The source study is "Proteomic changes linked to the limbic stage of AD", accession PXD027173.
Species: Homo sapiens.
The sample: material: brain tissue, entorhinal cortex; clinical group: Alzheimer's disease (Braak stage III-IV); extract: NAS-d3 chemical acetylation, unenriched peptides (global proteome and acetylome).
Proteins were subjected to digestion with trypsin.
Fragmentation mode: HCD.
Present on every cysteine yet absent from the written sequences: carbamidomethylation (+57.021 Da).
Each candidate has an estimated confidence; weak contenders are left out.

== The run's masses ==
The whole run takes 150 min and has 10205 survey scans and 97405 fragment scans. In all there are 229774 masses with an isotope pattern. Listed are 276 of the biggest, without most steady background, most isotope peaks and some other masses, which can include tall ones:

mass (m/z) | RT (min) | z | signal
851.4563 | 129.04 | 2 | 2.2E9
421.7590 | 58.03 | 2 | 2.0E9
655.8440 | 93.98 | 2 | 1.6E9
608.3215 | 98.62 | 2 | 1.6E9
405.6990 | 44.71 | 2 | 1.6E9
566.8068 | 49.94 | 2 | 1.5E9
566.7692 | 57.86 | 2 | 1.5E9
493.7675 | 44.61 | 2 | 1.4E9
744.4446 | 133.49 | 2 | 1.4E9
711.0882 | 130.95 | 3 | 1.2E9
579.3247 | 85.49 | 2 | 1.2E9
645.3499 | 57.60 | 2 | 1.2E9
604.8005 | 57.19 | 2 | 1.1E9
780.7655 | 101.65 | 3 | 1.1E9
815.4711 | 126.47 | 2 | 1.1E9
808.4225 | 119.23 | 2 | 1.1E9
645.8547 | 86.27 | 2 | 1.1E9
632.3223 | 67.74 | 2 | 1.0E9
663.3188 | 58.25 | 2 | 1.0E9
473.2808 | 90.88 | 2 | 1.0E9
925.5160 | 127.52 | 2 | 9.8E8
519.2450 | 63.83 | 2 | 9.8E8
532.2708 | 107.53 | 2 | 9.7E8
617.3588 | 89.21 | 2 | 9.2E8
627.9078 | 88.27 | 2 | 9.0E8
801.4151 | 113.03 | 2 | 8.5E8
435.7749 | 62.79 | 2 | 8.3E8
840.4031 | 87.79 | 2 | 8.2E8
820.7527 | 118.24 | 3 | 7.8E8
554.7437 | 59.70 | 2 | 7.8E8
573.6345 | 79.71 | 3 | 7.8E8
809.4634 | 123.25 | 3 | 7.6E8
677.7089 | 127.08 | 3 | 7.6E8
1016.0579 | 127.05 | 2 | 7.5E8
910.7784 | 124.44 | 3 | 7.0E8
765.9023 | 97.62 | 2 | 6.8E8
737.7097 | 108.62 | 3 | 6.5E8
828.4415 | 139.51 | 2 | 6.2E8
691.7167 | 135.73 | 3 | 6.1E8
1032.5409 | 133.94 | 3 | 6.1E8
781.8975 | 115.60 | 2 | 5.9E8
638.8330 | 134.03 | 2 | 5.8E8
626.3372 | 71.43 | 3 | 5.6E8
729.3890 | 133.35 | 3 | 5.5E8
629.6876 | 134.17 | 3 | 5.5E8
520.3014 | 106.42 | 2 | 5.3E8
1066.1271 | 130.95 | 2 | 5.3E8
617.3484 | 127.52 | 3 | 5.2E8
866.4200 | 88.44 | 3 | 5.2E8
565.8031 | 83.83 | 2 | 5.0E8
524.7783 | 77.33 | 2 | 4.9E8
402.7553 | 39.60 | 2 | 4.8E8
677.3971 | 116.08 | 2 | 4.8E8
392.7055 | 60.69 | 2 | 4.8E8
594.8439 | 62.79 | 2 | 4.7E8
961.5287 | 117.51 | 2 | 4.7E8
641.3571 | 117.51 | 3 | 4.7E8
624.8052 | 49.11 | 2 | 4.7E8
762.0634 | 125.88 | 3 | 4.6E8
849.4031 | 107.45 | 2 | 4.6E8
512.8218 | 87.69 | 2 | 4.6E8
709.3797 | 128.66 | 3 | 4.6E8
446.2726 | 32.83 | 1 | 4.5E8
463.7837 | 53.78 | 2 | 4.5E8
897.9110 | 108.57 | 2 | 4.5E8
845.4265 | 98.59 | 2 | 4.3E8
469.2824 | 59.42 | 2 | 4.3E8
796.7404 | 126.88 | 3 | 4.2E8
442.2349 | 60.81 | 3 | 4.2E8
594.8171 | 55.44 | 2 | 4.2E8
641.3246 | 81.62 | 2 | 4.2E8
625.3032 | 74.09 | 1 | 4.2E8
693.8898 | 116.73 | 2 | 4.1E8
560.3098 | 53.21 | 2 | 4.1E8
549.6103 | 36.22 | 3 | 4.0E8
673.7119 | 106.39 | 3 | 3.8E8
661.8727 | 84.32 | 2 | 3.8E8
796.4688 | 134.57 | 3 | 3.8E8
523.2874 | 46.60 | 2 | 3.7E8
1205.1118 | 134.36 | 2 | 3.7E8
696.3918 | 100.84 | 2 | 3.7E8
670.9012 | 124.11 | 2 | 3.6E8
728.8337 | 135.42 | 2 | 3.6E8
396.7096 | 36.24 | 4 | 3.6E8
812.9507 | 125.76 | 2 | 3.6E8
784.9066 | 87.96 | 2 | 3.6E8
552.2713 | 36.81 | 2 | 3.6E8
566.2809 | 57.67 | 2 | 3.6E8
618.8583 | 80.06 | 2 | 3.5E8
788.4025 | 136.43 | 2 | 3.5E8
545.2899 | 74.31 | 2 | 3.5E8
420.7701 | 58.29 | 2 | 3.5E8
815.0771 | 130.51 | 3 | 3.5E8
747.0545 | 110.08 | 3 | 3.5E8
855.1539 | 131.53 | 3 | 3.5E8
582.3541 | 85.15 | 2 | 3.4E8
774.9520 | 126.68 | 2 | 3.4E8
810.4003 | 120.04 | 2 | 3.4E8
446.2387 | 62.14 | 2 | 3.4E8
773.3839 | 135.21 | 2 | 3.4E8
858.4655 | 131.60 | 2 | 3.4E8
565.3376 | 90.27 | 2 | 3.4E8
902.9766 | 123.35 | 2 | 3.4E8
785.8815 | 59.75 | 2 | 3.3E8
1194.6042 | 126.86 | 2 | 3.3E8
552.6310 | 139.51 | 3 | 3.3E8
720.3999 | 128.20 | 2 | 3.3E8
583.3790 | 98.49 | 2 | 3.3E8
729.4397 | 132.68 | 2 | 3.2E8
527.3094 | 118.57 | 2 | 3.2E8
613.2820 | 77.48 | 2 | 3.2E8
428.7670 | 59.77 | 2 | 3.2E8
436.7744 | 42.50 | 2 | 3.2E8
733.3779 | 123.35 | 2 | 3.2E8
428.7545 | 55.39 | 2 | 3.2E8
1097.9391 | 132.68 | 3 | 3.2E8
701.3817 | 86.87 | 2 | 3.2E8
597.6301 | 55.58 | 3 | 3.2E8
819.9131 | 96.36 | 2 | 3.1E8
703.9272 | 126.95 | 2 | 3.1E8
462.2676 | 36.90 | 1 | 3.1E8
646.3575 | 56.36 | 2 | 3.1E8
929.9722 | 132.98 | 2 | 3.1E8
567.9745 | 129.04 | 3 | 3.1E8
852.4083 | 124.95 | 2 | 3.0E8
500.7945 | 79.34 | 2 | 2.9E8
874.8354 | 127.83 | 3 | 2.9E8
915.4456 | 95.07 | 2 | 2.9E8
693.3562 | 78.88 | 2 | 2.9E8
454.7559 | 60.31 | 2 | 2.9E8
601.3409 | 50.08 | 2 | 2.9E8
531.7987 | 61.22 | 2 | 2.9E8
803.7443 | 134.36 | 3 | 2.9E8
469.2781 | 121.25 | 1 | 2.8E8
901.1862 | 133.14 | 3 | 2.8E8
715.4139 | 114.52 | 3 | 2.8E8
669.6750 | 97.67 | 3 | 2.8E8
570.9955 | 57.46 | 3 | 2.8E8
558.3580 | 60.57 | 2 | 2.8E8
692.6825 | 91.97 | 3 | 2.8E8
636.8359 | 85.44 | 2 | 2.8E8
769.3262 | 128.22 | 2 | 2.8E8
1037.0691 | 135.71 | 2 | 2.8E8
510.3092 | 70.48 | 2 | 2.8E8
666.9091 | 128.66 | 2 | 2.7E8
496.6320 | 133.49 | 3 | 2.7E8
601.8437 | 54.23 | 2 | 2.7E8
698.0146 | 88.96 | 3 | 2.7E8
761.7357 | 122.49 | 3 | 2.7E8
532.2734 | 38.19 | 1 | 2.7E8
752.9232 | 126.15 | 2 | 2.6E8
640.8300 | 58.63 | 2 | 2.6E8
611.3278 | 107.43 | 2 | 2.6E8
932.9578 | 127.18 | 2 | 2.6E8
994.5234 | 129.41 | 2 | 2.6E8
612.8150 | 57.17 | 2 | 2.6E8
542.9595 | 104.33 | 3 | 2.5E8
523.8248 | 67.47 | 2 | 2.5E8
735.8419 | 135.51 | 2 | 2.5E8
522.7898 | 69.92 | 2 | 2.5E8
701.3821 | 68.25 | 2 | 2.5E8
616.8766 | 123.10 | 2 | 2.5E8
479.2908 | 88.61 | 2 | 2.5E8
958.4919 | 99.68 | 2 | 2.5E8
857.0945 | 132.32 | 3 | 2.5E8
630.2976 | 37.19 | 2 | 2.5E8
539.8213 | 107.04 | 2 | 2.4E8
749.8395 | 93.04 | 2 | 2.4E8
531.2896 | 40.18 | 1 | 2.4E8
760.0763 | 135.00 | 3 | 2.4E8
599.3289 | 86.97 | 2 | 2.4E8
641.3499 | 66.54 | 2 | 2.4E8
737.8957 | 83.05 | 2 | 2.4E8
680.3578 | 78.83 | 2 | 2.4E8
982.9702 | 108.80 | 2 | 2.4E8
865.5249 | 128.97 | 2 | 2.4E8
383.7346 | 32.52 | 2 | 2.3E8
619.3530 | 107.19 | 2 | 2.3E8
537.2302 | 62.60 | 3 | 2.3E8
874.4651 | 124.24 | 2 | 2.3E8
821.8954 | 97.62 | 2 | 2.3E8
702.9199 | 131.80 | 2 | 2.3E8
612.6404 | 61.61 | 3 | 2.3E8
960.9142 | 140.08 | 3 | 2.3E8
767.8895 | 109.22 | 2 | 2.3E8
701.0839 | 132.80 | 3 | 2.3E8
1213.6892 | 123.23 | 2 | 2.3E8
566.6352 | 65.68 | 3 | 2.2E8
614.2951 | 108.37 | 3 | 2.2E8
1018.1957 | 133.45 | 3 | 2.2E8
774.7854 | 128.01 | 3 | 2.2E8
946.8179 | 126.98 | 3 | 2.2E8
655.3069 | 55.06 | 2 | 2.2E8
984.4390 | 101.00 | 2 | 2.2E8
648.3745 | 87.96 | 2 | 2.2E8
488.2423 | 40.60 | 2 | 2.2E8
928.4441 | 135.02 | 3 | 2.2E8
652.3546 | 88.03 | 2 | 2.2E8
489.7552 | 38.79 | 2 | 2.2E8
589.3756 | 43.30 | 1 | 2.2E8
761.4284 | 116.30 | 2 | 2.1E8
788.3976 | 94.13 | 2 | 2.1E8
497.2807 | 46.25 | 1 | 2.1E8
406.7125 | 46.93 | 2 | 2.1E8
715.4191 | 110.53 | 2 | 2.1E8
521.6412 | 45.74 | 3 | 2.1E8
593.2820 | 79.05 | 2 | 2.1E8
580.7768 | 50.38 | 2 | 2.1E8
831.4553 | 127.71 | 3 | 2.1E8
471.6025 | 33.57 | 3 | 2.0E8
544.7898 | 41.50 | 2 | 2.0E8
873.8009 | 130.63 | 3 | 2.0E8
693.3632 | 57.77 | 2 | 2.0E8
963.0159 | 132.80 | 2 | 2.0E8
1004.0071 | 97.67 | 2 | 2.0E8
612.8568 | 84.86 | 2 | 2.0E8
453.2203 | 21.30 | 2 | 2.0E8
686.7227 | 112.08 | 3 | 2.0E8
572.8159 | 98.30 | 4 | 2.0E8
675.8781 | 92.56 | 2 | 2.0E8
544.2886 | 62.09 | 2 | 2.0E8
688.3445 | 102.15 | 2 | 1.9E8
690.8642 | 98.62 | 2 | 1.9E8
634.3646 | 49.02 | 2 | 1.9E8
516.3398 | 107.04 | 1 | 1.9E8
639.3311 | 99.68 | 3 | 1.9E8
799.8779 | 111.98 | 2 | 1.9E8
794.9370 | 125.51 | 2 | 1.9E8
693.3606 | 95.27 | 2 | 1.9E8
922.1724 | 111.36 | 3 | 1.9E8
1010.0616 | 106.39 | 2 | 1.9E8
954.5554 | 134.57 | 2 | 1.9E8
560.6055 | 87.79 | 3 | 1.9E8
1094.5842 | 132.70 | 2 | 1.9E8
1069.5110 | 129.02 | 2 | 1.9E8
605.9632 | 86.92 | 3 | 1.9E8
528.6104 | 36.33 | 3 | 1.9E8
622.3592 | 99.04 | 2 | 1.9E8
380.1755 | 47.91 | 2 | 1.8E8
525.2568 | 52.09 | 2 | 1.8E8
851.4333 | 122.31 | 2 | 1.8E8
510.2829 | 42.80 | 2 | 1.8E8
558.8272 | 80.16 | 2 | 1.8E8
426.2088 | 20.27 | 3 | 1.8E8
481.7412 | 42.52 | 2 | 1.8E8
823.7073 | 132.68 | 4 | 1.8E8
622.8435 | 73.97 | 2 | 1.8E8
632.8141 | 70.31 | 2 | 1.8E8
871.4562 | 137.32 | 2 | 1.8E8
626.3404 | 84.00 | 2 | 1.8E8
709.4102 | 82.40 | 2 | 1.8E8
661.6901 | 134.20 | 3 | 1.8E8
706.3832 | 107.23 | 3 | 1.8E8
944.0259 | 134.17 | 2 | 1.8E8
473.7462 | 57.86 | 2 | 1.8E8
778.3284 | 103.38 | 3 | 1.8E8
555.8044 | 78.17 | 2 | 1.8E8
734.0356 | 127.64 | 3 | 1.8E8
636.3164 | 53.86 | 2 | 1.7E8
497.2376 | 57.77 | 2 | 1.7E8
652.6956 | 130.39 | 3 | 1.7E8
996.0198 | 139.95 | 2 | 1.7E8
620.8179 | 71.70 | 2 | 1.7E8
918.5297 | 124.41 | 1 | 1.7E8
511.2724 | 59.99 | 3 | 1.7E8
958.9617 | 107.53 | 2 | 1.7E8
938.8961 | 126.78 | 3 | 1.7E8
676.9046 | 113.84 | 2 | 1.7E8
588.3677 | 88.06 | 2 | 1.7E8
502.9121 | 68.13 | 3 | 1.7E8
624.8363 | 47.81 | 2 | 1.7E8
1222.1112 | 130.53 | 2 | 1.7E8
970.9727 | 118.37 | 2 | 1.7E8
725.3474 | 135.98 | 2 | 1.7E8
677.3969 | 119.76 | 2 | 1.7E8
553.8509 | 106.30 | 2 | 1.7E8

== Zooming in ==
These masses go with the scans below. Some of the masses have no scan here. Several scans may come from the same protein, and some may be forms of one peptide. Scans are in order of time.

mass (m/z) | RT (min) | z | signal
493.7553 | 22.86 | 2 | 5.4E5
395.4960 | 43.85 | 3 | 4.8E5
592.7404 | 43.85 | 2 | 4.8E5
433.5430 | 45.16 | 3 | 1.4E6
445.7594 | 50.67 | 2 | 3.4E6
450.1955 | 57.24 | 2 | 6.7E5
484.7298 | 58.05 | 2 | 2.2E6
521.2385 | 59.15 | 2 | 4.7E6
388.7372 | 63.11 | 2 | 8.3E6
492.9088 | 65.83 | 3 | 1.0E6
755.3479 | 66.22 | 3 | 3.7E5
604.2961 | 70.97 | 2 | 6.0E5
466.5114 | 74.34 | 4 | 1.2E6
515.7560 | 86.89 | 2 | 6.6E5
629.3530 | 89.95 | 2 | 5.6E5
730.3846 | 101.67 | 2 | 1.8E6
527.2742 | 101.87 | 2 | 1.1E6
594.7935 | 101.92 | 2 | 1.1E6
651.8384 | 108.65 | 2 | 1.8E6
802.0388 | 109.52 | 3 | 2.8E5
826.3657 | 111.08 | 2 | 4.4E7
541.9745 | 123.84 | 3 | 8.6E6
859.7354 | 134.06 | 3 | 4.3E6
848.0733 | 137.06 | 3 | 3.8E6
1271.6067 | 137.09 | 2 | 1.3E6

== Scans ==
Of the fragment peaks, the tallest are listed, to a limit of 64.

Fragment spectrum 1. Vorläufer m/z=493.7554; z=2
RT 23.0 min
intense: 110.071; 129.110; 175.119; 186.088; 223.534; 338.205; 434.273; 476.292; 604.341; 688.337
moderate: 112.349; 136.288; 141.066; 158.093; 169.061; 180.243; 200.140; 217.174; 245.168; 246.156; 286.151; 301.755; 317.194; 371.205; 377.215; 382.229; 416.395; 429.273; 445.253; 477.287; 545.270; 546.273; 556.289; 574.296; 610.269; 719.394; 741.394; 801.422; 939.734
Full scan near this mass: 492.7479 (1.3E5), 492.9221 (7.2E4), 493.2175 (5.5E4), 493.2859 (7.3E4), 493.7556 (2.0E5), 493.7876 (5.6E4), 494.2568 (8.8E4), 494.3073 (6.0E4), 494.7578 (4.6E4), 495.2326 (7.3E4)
Ion assignments:
ion	m/z
y1 +R	175.12
y2 +A	246.16
y3 +A	317.19
y4 +Q	445.25
y5 +E	574.30
y6 +N	688.34
y7 +L	801.42
b2 +AN	186.09
y5-H2O	556.29
b2-NH3	169.06
a2	158.09
Leading candidate: ANLNEQAAR
Conf.: 99%
From: Alpha-internexin (INA, Q16352)

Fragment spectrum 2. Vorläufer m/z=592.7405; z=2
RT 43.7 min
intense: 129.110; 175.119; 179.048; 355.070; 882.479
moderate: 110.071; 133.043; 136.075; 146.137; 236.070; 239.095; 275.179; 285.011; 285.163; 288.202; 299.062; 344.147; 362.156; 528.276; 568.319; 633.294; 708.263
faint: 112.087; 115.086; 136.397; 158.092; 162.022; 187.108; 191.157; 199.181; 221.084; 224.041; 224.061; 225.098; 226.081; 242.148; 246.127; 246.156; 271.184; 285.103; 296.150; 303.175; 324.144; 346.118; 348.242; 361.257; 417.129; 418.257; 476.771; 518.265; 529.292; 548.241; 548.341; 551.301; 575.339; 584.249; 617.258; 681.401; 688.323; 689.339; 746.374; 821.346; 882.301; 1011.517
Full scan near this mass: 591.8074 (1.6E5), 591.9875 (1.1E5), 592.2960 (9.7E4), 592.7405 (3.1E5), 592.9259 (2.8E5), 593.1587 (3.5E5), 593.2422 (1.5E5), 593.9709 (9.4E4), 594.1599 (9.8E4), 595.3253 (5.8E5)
Ion assignments:
ion	m/z
y1 +C	179.05
y2 +G	236.07
b2 +SH	225.10
b3 +H	362.16
b4 +W	548.24
b5 +C	708.26
b6 +I	821.35
y3-H2O	346.12
b3-H2O	344.15
imm H	110.07
imm C(cam)	133.04
Leading candidate: SHHWCIQGC
Conf.: 99%
From: ADP-ribosylation factor-like protein 2 (ARL2, P36404)

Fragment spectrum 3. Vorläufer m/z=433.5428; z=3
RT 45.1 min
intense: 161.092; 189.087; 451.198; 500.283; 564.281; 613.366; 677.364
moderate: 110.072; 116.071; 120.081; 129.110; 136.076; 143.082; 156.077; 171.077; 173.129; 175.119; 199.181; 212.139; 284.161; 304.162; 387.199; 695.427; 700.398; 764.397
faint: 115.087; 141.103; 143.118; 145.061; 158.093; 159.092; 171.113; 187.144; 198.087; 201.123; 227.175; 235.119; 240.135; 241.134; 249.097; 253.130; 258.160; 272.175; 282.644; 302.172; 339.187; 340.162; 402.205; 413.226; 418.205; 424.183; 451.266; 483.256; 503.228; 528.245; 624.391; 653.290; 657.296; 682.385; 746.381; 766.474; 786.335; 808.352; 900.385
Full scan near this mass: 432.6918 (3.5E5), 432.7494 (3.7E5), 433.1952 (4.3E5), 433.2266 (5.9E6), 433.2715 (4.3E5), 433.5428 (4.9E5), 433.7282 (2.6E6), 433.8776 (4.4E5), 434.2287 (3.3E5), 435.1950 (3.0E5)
Ion assignments:
ion	m/z
y1 +R	175.12
y3 +HT	413.23
y5 +ED	657.30
y6 +E	786.34
y7 +N	900.39
y1-NH3	158.09
y2-H2O	258.16
b8-H2O(2+)	503.23
a2	272.18
imm H	110.07
imm W	159.09
Leading candidate: IWVNEEDHTR
Conf.: 85%
From: Creatine kinase U-type, mitochondrial (CKMT1A, P12532)

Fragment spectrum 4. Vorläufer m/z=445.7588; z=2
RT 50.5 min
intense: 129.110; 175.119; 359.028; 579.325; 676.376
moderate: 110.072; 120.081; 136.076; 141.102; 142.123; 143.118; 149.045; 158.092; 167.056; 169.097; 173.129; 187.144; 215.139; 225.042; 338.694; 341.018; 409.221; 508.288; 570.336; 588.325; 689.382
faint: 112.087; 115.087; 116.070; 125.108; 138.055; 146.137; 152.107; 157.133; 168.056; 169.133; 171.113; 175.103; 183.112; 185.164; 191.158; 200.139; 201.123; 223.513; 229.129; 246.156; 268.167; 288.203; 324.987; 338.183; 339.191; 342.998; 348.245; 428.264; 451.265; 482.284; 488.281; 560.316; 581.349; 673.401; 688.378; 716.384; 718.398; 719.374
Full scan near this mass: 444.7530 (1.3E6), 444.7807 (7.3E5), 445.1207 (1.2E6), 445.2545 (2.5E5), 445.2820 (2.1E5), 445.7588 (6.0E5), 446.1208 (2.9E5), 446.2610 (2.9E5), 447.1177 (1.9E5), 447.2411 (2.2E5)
Ion assignments:
ion	m/z
y1 +R	175.12
y2 +A	246.16
y3 +Y	409.22
y4 +V	508.29
y5 +A	579.33
y6 +P	676.38
y6(2+)	338.69
b2 +LT	215.14
y1-NH3	158.09
y2-NH3	229.13
a2	187.14
internal PAV	268.17
imm R-NH3	112.09
imm Y	136.08
Leading candidate: LTPAVYAR
Conf.: 99%
From: Creatine kinase U-type, mitochondrial (CKMT1A, P12532)

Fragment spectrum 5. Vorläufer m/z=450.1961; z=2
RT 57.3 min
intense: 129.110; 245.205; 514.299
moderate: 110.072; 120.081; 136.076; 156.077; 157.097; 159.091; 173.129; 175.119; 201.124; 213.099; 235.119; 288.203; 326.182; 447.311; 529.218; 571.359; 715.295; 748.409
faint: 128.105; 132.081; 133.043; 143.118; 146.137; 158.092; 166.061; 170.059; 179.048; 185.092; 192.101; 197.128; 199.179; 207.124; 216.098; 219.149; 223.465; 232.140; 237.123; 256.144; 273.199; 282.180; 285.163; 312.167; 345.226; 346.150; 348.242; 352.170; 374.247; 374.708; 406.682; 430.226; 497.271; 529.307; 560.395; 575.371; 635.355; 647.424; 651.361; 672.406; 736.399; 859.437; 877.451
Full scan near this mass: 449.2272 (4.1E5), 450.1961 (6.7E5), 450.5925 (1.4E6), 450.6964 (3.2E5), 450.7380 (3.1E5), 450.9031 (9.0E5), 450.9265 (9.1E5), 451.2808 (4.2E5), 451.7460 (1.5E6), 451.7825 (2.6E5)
Ion assignments:
ion	m/z
y1 +H	156.08
y2 +G	213.10
y3 +V	312.17
y5 +GC	529.22
y6 +W	715.30
y7(2+) +P	406.68
b2 +SP	185.09
a2	157.10
imm H	110.07
imm C(cam)	133.04
imm W	159.09
Leading candidate: SPWGCVGH
Conf.: 85%
From: 2-oxoisovalerate dehydrogenase subunit beta, mitochondrial (BCKDHB, P21953)

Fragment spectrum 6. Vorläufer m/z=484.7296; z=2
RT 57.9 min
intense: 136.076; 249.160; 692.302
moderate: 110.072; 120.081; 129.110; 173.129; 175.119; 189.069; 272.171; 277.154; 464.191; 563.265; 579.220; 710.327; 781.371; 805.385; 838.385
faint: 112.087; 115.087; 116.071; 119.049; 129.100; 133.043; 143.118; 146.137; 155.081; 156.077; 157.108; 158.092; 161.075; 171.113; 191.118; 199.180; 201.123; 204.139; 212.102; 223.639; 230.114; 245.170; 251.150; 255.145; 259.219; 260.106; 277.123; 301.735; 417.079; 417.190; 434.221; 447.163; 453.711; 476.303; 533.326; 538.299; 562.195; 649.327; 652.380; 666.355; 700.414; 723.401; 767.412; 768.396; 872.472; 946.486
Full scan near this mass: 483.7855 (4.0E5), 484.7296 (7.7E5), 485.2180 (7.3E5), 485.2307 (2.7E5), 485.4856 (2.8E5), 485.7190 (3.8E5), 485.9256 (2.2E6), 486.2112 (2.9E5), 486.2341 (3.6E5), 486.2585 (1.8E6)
Ion assignments:
ion	m/z
y1 +R	175.12
y3 +CE	464.19
y4 +D	579.22
y5 +I	692.30
y6 +L	805.39
b2 +YL	277.15
y1-H2O	157.11
y1-NH3	158.09
y3-NH3	447.16
y4-NH3	562.20
a2	249.16
imm R-NH3	112.09
imm C(cam)	133.04
imm Y	136.08
Leading candidate: YLIDCER
Conf.: 99%
From: Creatine kinase U-type, mitochondrial (CKMT1A, P12532)

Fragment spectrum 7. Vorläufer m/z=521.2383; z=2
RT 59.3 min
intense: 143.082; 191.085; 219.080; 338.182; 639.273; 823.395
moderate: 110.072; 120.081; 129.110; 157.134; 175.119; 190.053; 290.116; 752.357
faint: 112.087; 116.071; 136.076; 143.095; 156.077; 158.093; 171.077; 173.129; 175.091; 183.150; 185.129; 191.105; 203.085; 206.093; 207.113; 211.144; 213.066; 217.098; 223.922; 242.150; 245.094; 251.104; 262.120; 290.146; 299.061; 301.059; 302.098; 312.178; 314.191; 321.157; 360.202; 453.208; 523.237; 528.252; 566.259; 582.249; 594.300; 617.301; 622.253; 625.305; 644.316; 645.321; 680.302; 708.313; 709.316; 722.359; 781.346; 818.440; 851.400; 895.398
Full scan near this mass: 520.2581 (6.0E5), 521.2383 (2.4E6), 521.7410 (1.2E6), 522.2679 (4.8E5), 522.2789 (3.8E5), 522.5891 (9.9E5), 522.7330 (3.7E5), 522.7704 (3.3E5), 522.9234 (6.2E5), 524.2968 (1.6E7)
Ion assignments:
ion	m/z
y1 +R	175.12
y2 +Y	338.18
y3 +D	453.21
y4 +E	582.25
y5 +G	639.27
y6 +L	752.36
y7 +A	823.40
b2 +SM	219.08
b3 +A	290.12
y1-NH3	158.09
y2-NH3	321.16
y5-NH3	622.25
a2	191.09
a3	262.12
internal AL-CO	157.13
internal MA-CO	175.09
internal AL	185.13
internal MA	203.09
internal ALG	242.15
internal GED	302.10
imm R-NH3	112.09
imm Y	136.08
Leading candidate: SMALGEDYR
Conf.: 99%
From: Synapsin-3 (SYN3, O14994)

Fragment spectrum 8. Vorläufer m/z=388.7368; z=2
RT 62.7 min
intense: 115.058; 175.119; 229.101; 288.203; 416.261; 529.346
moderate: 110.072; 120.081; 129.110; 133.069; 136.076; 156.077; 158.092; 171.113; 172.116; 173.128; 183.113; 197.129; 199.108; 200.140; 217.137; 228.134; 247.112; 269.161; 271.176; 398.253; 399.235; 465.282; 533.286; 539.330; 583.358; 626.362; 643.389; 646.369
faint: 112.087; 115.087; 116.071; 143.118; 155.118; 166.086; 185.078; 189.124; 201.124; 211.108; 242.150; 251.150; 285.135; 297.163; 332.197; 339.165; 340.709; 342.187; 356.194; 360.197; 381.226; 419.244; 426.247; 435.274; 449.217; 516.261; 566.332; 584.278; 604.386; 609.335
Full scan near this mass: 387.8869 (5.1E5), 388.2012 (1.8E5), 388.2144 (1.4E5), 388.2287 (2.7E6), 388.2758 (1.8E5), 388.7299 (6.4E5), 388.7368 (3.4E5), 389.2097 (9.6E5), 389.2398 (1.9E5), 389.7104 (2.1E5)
Ion assignments:
ion	m/z
y1 +H	156.08
y2 +I	269.16
y4 +PV	465.28
y5 +T	566.33
y6(2+) +P	332.20
y2-H2O	251.15
imm H	110.07
Leading candidate: IPTPVIH
Conf.: 85%
From: Creatine kinase U-type, mitochondrial (CKMT1A, P12532)

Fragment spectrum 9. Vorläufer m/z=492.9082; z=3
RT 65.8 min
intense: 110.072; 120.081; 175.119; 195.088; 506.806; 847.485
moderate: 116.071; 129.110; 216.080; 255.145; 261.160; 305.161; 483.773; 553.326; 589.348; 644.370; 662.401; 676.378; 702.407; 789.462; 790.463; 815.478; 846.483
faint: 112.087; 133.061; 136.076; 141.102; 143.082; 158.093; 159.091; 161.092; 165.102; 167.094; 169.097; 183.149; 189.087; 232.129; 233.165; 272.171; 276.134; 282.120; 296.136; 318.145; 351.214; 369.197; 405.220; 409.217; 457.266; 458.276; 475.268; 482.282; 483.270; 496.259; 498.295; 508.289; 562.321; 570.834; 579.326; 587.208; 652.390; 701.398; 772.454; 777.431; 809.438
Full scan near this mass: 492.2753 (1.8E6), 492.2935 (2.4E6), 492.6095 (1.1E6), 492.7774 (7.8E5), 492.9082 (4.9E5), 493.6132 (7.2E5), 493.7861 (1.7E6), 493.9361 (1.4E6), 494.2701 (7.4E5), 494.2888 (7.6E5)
Compared with scan 4, the neutral mass is about 586.20 Da heavier. Recurring here: scan 4's y1, y3, y4, y5 and y6.
Ion assignments:
ion	m/z
y1 +R	175.12
y3 +YA	409.22
y4 +V	508.29
y5 +A	579.33
y6 +P	676.38
y7 +T	777.43
b5	587.21
y1-NH3	158.09
internal ASH	296.14
imm H	110.07
imm R-NH3	112.09
imm Y	136.08
Leading candidate: CMASHLTPAVYAR
Conf.: 99%
From: Creatine kinase U-type, mitochondrial (CKMT1A, P12532)

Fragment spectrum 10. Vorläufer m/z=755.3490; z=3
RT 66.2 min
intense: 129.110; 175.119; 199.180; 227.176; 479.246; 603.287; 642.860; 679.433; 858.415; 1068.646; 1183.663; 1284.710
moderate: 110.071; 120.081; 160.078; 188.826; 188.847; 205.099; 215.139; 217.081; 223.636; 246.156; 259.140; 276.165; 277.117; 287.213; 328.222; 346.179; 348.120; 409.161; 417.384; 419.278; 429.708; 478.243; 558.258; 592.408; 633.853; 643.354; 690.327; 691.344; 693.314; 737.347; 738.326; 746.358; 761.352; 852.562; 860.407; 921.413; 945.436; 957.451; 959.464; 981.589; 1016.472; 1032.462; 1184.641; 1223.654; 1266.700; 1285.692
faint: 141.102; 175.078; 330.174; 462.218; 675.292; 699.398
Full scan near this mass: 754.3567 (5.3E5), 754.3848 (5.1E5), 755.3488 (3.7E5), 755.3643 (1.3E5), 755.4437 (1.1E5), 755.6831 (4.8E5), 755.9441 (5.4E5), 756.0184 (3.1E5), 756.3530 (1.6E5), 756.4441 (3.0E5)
Ion assignments:
ion	m/z
y1 +R	175.12
y5	603.29
y6 +S	690.33
y7 +A	761.35
y8 +P	858.42
y8(2+)	429.71
y9 +S	945.44
y10 +S	1032.46
y19(2+)	1016.47
b3 +MTD	348.12
b8	957.45
y11-H2O(2+)	558.26
a2	205.10
Leading candidate: MTDLQRPDSSTSSPASPAMER
Conf.: 99%
From: Synapsin-3 (SYN3, O14994)

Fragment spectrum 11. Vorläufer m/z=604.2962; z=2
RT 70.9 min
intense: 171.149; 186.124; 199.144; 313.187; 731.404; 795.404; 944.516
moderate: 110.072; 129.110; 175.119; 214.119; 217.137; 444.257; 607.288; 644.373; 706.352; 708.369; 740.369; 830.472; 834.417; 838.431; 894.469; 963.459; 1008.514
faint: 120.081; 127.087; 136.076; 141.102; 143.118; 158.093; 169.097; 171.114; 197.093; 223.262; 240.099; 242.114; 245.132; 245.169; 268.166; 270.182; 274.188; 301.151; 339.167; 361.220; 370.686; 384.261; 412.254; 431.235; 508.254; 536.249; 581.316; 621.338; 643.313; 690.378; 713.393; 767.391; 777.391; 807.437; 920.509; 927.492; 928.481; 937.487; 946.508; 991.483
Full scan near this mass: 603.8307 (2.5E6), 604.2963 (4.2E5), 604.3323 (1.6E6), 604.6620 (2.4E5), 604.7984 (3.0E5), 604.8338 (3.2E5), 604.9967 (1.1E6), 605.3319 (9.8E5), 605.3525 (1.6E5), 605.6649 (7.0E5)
Ion assignments:
ion	m/z
y1 +R	175.12
y4 +MTE	536.25
y5 +A	607.29
y6 +V	706.35
y7 +Q	834.42
y8 +E	963.46
b2 +ML	245.13
y1-NH3	158.09
a2	217.14
Leading candidate: MLEQVAMTER
Conf.: 90%
From: Synapsin-3 (SYN3, O14994)

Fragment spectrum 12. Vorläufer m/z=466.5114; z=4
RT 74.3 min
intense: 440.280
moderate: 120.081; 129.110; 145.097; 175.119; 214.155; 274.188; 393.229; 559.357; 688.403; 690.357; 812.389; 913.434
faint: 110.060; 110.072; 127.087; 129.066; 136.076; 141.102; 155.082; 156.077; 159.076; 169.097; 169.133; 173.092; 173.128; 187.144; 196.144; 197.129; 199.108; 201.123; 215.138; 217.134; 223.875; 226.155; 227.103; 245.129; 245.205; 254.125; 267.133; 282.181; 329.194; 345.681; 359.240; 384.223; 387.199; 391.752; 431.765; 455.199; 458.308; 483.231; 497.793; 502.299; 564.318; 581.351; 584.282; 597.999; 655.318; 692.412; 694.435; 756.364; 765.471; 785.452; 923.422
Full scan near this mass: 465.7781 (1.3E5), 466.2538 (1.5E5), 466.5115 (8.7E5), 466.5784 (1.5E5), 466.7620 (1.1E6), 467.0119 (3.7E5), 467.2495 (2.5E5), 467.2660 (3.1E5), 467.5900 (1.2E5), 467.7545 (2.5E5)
Ion assignments:
ion	m/z
y1 +R	175.12
y3 +PG	329.19
y7(2+)	391.75
y8(2+) +P	440.28
y9(2+) +D	497.79
y15(3+)	564.32
y16(3+) +T	598.00
b2 +AT	173.09
b6	655.32
b7 +T	756.36
y5-NH3	581.35
y6-NH3	694.44
y7-NH3	765.47
y8-NH3(2+)	431.77
b2-H2O	155.08
a2	145.10
internal PAL	282.18
internal NRPD	483.23
Leading candidate: ATNRPDTLDPALLRPGR
Conf.: 99%
From: 26S proteasome regulatory subunit 10B (PSMC6, P62333)

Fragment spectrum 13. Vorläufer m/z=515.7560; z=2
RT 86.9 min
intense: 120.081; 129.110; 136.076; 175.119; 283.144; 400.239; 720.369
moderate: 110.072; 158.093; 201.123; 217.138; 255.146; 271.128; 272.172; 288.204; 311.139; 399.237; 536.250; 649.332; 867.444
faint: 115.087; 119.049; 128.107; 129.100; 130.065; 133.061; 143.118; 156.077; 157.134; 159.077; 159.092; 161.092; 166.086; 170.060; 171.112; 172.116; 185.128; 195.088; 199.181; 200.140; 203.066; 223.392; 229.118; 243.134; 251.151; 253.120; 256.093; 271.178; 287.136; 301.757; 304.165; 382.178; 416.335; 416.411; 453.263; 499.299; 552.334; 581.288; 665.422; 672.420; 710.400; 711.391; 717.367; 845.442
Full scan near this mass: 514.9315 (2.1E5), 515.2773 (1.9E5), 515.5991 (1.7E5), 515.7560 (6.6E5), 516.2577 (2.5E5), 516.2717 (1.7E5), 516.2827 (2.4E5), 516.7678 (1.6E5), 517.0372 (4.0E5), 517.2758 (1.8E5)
Ion assignments:
ion	m/z
y1 +R	175.12
y2 +E	304.17
y4 +TM	536.25
y5 +I	649.33
y6 +A	720.37
y7 +F	867.44
b2 +YF	311.14
b3 +A	382.18
y1-NH3	158.09
y2-NH3	287.14
a2	283.14
internal AI-CO	157.13
internal AI	185.13
imm F	120.08
imm Y	136.08
Leading candidate: YFAITMER
Conf.: 99%
From: Succinate--CoA ligase [ADP-forming] subunit beta, mitochondrial (SUCLA2, Q9P2R7)

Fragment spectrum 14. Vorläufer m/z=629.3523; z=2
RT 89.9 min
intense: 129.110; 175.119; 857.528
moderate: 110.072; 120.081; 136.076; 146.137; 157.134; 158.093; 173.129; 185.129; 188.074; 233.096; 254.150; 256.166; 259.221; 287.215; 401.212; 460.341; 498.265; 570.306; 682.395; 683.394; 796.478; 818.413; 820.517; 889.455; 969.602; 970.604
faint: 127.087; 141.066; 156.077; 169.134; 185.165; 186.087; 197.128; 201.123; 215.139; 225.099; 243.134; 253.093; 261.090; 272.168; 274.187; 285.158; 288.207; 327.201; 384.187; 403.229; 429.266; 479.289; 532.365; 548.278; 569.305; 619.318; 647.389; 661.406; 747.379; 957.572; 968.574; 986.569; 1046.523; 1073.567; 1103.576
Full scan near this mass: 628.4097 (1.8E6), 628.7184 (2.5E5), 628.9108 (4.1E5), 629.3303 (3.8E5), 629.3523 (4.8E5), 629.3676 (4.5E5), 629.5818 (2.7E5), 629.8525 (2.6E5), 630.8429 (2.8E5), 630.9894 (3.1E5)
Ion assignments:
ion	m/z
y1 +R	175.12
y3 +PE	401.21
y4 +F	548.28
y5 +A	619.32
y6 +Q	747.38
y7 +A	818.41
y8 +A	889.46
y10 +AL	1073.57
b2 +LA	185.13
b3 +A	256.17
y1-NH3	158.09
y3-NH3	384.19
a2	157.13
internal AALA	327.20
imm F	120.08
Leading candidate: LAALAAQAFPER
Conf.: 99%
From: Tripartite motif-containing protein 3 (TRIM3, O75382)

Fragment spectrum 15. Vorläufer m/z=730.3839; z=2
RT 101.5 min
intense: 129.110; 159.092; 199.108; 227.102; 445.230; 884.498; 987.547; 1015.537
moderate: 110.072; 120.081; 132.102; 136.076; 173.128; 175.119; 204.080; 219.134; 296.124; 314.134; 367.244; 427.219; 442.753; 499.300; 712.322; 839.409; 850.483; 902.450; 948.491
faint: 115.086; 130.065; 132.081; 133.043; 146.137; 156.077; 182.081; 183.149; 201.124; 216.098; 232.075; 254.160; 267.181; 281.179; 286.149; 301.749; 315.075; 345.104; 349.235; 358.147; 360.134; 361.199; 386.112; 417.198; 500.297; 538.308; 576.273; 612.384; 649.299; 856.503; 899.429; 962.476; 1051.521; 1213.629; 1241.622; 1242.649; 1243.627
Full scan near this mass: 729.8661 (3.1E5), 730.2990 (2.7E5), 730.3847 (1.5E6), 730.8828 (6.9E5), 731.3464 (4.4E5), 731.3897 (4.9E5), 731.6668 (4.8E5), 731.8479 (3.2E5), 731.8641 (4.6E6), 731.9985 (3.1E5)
Ion assignments:
ion	m/z
y1 +L	132.10
y2 +S	219.13
y4 +PE	445.23
y5 +M	576.27
y8 +PPE	899.43
b3 +LPR	367.24
b8	884.50
b8(2+)	442.75
b9 +M	1015.54
b11 +PE	1241.62
y2-H2O	201.12
y4-H2O	427.22
b3-H2O	349.24
a2	183.15
a8	856.50
a9	987.55
internal PES-H2O	296.12
internal PES	314.13
internal PPPPEM	649.30
Leading candidate: LPRPPPPEMPESL
Conf.: 99%
From: Solute carrier family 25 member 3 (SLC25A3, Q00325)

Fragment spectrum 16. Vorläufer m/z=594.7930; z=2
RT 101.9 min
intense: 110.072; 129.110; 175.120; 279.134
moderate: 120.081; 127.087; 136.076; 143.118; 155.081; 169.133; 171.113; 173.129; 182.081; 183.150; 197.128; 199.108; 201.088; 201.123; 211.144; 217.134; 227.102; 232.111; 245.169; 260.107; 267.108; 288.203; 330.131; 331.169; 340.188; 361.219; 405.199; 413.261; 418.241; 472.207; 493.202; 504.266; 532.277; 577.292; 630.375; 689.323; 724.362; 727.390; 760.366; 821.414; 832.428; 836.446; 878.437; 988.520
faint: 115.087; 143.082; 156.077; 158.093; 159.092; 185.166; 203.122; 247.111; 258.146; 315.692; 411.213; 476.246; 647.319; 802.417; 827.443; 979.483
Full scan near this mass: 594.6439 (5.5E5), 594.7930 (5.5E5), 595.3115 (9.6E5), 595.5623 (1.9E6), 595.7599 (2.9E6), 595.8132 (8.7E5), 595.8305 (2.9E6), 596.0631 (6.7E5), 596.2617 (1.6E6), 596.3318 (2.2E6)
Ion assignments:
ion	m/z
y1 +Y	182.08
y2 +P	279.13
b2 +AA	143.08
b5 +AEE	472.21
a2	115.09
imm Y	136.08
Leading candidate: AAAEEVPIEPY
Conf.: 55%
From: 2-oxoisovalerate dehydrogenase subunit beta, mitochondrial (BCKDHB, P21953), if the peptide is right

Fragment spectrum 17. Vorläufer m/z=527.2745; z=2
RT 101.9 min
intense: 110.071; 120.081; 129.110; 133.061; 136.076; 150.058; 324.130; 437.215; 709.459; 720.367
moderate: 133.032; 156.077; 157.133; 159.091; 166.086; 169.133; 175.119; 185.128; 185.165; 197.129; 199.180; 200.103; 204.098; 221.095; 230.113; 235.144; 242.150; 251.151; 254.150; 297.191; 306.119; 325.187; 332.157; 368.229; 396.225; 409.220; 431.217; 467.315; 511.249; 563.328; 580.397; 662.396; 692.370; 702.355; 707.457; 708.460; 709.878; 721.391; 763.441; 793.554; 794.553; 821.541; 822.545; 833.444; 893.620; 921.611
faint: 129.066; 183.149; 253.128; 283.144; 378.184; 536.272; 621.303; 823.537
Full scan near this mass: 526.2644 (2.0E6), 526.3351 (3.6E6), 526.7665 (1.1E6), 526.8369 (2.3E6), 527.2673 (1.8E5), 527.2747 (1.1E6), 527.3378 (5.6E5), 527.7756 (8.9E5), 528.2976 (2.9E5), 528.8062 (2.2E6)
Ion assignments:
ion	m/z
y1 +M	150.06
y2 +A	221.10
b3 +EGH	324.13
b4 +L	437.22
b6 +PS	621.30
b7 +V	720.37
b8 +L	833.44
b3-H2O	306.12
b7-H2O	702.36
a4	409.22
a7	692.37
imm H	110.07
Leading candidate: EGHLPSVLAM
Conf.: 99%
From: Large neutral amino acids transporter small subunit 2 (SLC7A8, Q9UHI5)

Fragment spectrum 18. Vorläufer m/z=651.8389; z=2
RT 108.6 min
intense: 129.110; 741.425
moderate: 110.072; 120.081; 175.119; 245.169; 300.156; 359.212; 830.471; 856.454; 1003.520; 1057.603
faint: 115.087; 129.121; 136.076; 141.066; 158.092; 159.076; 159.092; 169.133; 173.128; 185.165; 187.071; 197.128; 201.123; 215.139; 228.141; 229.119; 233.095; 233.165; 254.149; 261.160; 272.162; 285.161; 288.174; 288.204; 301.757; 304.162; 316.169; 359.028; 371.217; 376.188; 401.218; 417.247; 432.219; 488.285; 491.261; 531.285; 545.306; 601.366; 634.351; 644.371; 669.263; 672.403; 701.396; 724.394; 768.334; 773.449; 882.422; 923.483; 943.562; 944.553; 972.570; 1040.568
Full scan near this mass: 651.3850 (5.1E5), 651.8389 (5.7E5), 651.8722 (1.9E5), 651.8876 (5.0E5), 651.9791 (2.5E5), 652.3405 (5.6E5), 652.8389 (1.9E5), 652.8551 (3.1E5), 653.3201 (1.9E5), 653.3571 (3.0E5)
Ion assignments:
ion	m/z
y1 +R	175.12
y2 +E	304.16
y3 +Q	432.22
y4 +I	545.31
y5 +V	644.37
y6 +P	741.43
y6(2+)	371.22
y7 +D	856.45
y8 +F	1003.52
b2 +AD	187.07
b3 +L	300.16
y1-NH3	158.09
y6-NH3	724.39
a2	159.08
a3	272.16
internal PV-CO	169.13
internal PV	197.13
internal DL-CO	201.12
internal DL	229.12
internal LF-CO	233.17
internal LF	261.16
internal DLF	376.19
imm F	120.08
Leading candidate: ADLFDPVIQER
Conf.: 99%
From: Creatine kinase U-type, mitochondrial (CKMT1A, P12532)

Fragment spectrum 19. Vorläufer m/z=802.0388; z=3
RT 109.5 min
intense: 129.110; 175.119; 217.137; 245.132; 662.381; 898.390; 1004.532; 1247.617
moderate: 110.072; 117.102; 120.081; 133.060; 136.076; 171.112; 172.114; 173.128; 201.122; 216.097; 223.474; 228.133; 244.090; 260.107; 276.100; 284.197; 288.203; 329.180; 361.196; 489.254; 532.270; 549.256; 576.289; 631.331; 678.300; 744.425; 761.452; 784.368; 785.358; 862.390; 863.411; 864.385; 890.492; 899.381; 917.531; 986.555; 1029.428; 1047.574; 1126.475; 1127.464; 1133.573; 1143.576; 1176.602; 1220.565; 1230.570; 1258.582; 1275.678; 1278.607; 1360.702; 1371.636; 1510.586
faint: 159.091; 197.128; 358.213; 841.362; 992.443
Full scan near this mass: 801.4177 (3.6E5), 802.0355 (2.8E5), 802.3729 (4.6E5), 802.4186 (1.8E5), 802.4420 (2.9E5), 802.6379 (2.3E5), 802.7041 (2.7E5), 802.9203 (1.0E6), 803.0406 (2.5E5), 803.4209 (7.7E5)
Ion assignments:
ion	m/z
y1 +R	175.12
y5	549.26
y6 +E	678.30
y7 +Y	841.36
y8 +G	898.39
y9 +M	1029.43
y10 +P	1126.48
y14	1510.59
b2 +VC	260.11
b12	1278.61
imm H	110.07
imm Y	136.08
Leading candidate: VCISILHAPGDDPMGYESSAER
Conf.: 90%
From: Ubiquitin-conjugating enzyme E2 G2 (UBE2G2, P60604)

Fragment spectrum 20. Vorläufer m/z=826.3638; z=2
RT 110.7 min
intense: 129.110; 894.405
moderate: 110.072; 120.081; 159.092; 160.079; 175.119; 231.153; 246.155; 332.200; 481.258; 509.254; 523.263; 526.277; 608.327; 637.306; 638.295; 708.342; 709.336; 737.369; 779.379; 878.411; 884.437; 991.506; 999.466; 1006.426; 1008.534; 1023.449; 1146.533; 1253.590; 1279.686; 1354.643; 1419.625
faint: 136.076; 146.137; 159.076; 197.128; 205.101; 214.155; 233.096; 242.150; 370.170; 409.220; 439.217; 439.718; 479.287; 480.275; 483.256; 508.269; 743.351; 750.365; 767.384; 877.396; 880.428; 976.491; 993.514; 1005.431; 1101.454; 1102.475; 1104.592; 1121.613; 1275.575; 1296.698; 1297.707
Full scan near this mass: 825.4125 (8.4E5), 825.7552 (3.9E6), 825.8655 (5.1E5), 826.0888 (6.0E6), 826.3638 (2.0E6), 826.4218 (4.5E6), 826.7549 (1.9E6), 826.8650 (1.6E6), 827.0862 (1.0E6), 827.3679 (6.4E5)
Ion assignments: nothing assigned
Leading candidate: no peptide assigned

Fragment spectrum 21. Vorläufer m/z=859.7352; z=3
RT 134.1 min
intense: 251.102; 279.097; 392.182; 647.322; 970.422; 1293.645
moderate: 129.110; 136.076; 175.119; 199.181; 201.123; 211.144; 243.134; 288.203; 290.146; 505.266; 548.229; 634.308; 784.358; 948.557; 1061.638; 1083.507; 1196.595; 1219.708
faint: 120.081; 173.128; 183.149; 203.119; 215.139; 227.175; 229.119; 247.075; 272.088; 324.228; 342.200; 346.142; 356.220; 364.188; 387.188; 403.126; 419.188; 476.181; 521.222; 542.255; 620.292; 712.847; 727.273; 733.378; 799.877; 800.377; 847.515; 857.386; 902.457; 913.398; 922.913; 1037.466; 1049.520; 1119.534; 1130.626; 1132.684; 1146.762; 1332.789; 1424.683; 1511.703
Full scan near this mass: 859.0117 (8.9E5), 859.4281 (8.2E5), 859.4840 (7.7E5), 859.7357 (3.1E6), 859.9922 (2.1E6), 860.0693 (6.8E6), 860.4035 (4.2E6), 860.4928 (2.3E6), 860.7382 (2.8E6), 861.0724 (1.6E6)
Ion assignments:
ion	m/z
y1 +R	175.12
y2 +D	290.15
y3 +E	419.19
y4 +E	548.23
y6 +HV	784.36
y7 +E	913.40
y8 +G	970.42
y9 +I	1083.51
y9(2+)	542.26
y10 +L	1196.60
y11 +P	1293.65
y11(2+)	647.32
y12 +M	1424.68
y12(2+)	712.85
y13 +S	1511.70
y14(2+) +S	799.88
y15(2+) +D	857.39
y16(2+) +M	922.91
b2 +DY	279.10
b3 +I	392.18
b4 +I	505.27
b5 +E	634.31
b6 +V	733.38
a2	251.10
a3	364.19
internal PL-CO	183.15
internal II-CO	199.18
internal EV-CO	201.12
internal PL	211.14
internal IE-CO	215.14
internal II	227.18
internal EV	229.12
internal IE	243.13
internal MD	247.08
internal PLI	324.23
internal IEV	342.20
internal VMD	346.14
internal IIE	356.22
imm Y	136.08
y14(2+) 13C	800.38
Leading candidate: DYIIEVMDSSMPLIGEHVEEDR
Conf.: 99%
From: Synapsin-3 (SYN3, O14994)

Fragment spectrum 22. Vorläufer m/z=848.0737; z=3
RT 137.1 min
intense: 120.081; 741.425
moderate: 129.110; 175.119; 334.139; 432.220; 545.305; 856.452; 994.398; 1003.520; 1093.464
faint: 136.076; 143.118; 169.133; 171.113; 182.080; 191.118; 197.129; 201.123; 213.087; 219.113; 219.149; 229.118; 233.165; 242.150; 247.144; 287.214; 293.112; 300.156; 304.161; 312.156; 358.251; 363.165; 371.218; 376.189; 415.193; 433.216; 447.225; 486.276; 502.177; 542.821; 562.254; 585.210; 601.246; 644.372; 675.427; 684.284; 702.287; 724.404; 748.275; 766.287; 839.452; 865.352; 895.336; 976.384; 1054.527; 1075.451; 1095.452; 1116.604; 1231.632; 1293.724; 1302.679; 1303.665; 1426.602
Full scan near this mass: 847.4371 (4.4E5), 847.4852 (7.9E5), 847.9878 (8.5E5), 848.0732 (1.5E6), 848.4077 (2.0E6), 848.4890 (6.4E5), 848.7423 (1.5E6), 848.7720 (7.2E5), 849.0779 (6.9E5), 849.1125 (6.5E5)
Against scan 18, this peptide measures about 1239.54 Da heavier. Recurring here: scan 18's y2, y3, y4, y5, y6, y6(2+), y7 and y8. Shifted by that mass: that scan's b2 to 1426.60 (b13 here).
Ion assignments:
ion	m/z
y1 +R	175.12
y2 +E	304.16
y3 +Q	432.22
y4 +I	545.31
y5 +V	644.37
y6 +P	741.43
y6(2+)	371.22
y7 +D	856.45
y8 +F	1003.52
y9 +L	1116.60
y10 +D	1231.63
y11 +A	1302.68
b2 +VA	171.11
b6	601.25
b7 +T	702.29
b8 +Y	865.35
b9 +E	994.40
b10 +V	1093.46
b13 +FAD	1426.60
y3-NH3	415.19
y6-NH3	724.40
b7-H2O	684.28
b9-H2O	976.38
b10-H2O	1075.45
a2	143.12
internal PV-CO	169.13
internal FA-CO	191.12
internal PV	197.13
internal EV-CO	201.12
internal DP	213.09
internal FA	219.11
internal VF-CO	219.15
internal EV	229.12
internal IQ	242.15
internal VF	247.14
internal YE	293.11
internal ADL	300.16
internal DPV	312.16
internal FAD	334.14
internal EVF	376.19
internal EVFA	447.23
imm F	120.08
imm Y	136.08
Leading candidate: VAGDEETYEVFADLFDPVIQER
Conf.: 99%
From: Creatine kinase U-type, mitochondrial (CKMT1A, P12532)

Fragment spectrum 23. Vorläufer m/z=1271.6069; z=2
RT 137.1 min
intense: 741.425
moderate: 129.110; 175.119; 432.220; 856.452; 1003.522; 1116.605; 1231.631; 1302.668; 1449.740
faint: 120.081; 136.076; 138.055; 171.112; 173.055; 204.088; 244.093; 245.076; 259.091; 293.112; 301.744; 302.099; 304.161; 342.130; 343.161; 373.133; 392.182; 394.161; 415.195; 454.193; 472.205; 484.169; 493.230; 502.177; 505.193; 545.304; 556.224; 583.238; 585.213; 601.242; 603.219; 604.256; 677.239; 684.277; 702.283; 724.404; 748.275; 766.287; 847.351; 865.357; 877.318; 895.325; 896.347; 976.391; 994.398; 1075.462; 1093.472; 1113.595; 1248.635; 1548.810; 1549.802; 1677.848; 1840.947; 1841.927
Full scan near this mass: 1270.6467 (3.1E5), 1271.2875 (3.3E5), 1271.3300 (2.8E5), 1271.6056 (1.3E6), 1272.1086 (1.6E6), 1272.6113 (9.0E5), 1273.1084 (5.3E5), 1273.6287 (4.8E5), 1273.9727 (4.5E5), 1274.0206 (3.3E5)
Same neutral mass as scan 22, at another charge and at about the same time. Shared peaks include that scan's y3, y4, y6, y7, y8, y9, y10 and y11.
Ion assignments:
ion	m/z
y1 +R	175.12
y2 +E	304.16
y3 +Q	432.22
y4 +I	545.30
y6 +PV	741.43
y7 +D	856.45
y8 +F	1003.52
y9 +L	1116.61
y10 +D	1231.63
y11 +A	1302.67
y12 +F	1449.74
y13 +V	1548.81
y14 +E	1677.85
b2 +VA	171.11
b4 +GD	343.16
b5 +E	472.21
b6 +E	601.24
b8 +TY	865.36
b9 +E	994.40
b10 +V	1093.47
y3-NH3	415.20
y6-NH3	724.40
b5-H2O	454.19
b6-H2O	583.24
b7-H2O	684.28
b8-H2O	847.35
b9-H2O	976.39
b10-H2O	1075.46
internal GD	173.06
internal AGD	244.09
internal DE	245.08
internal EE	259.09
internal YE	293.11
internal GDE	302.10
internal AGDE	373.13
internal YEV	392.18
internal ETY	394.16
internal TYEV	493.23
imm F	120.08
imm Y	136.08
y13 13C	1549.80
Leading candidate: VAGDEETYEVFADLFDPVIQER
Conf.: 99%
From: Creatine kinase U-type, mitochondrial (CKMT1A, P12532)

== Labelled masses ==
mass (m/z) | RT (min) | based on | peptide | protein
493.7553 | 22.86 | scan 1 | ANLNEQAAR | INA
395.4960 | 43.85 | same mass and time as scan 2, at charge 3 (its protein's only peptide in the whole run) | SHHWCIQGC | ARL2 (rests on one peptide)
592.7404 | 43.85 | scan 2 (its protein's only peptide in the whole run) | SHHWCIQGC | ARL2 (rests on one peptide)
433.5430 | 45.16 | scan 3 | IWVNEEDHTR | CKMT1A
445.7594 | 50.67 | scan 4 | LTPAVYAR | CKMT1A
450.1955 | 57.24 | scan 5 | SPWGCVGH | BCKDHB
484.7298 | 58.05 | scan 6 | YLIDCER | CKMT1A
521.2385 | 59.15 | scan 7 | SMALGEDYR | SYN3
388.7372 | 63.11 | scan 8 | IPTPVIH | CKMT1A
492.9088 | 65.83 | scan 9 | CMASHLTPAVYAR | CKMT1A
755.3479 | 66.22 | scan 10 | MTDLQRPDSSTSSPASPAMER | SYN3
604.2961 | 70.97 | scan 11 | MLEQVAMTER | SYN3
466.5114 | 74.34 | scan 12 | ATNRPDTLDPALLRPGR | PSMC6
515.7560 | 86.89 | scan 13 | YFAITMER | SUCLA2
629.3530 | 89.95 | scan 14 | LAALAAQAFPER | TRIM3
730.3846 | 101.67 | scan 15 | LPRPPPPEMPESL | SLC25A3
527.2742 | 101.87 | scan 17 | EGHLPSVLAM | SLC7A8
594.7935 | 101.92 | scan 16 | AAAEEVPIEPY (uncertain) | BCKDHB, if the peptide is right
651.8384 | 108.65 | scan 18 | ADLFDPVIQER | CKMT1A
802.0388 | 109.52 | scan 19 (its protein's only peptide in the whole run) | VCISILHAPGDDPMGYESSAER | UBE2G2 (rests on one peptide)
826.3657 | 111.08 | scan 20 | unlabelled | -
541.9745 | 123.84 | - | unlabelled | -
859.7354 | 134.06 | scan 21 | DYIIEVMDSSMPLIGEHVEEDR | SYN3
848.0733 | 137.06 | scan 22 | VAGDEETYEVFADLFDPVIQER | CKMT1A
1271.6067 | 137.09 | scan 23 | VAGDEETYEVFADLFDPVIQER | CKMT1A

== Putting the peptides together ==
- Scans 3, 4, 6, 8, 9, 18, 22 and 23: 7 peptides of Creatine kinase U-type, mitochondrial (CKMT1A, P12532). These scans cover residues 62-74, 108-129, 260-269, 392-398 and 408-414 of its 417 residues.
- Scans 7, 10, 11 and 21: 4 peptides of Synapsin-3 (SYN3, O14994). These scans cover residues 22-42, 170-178, 322-331 and 361-382 of its 580 residues.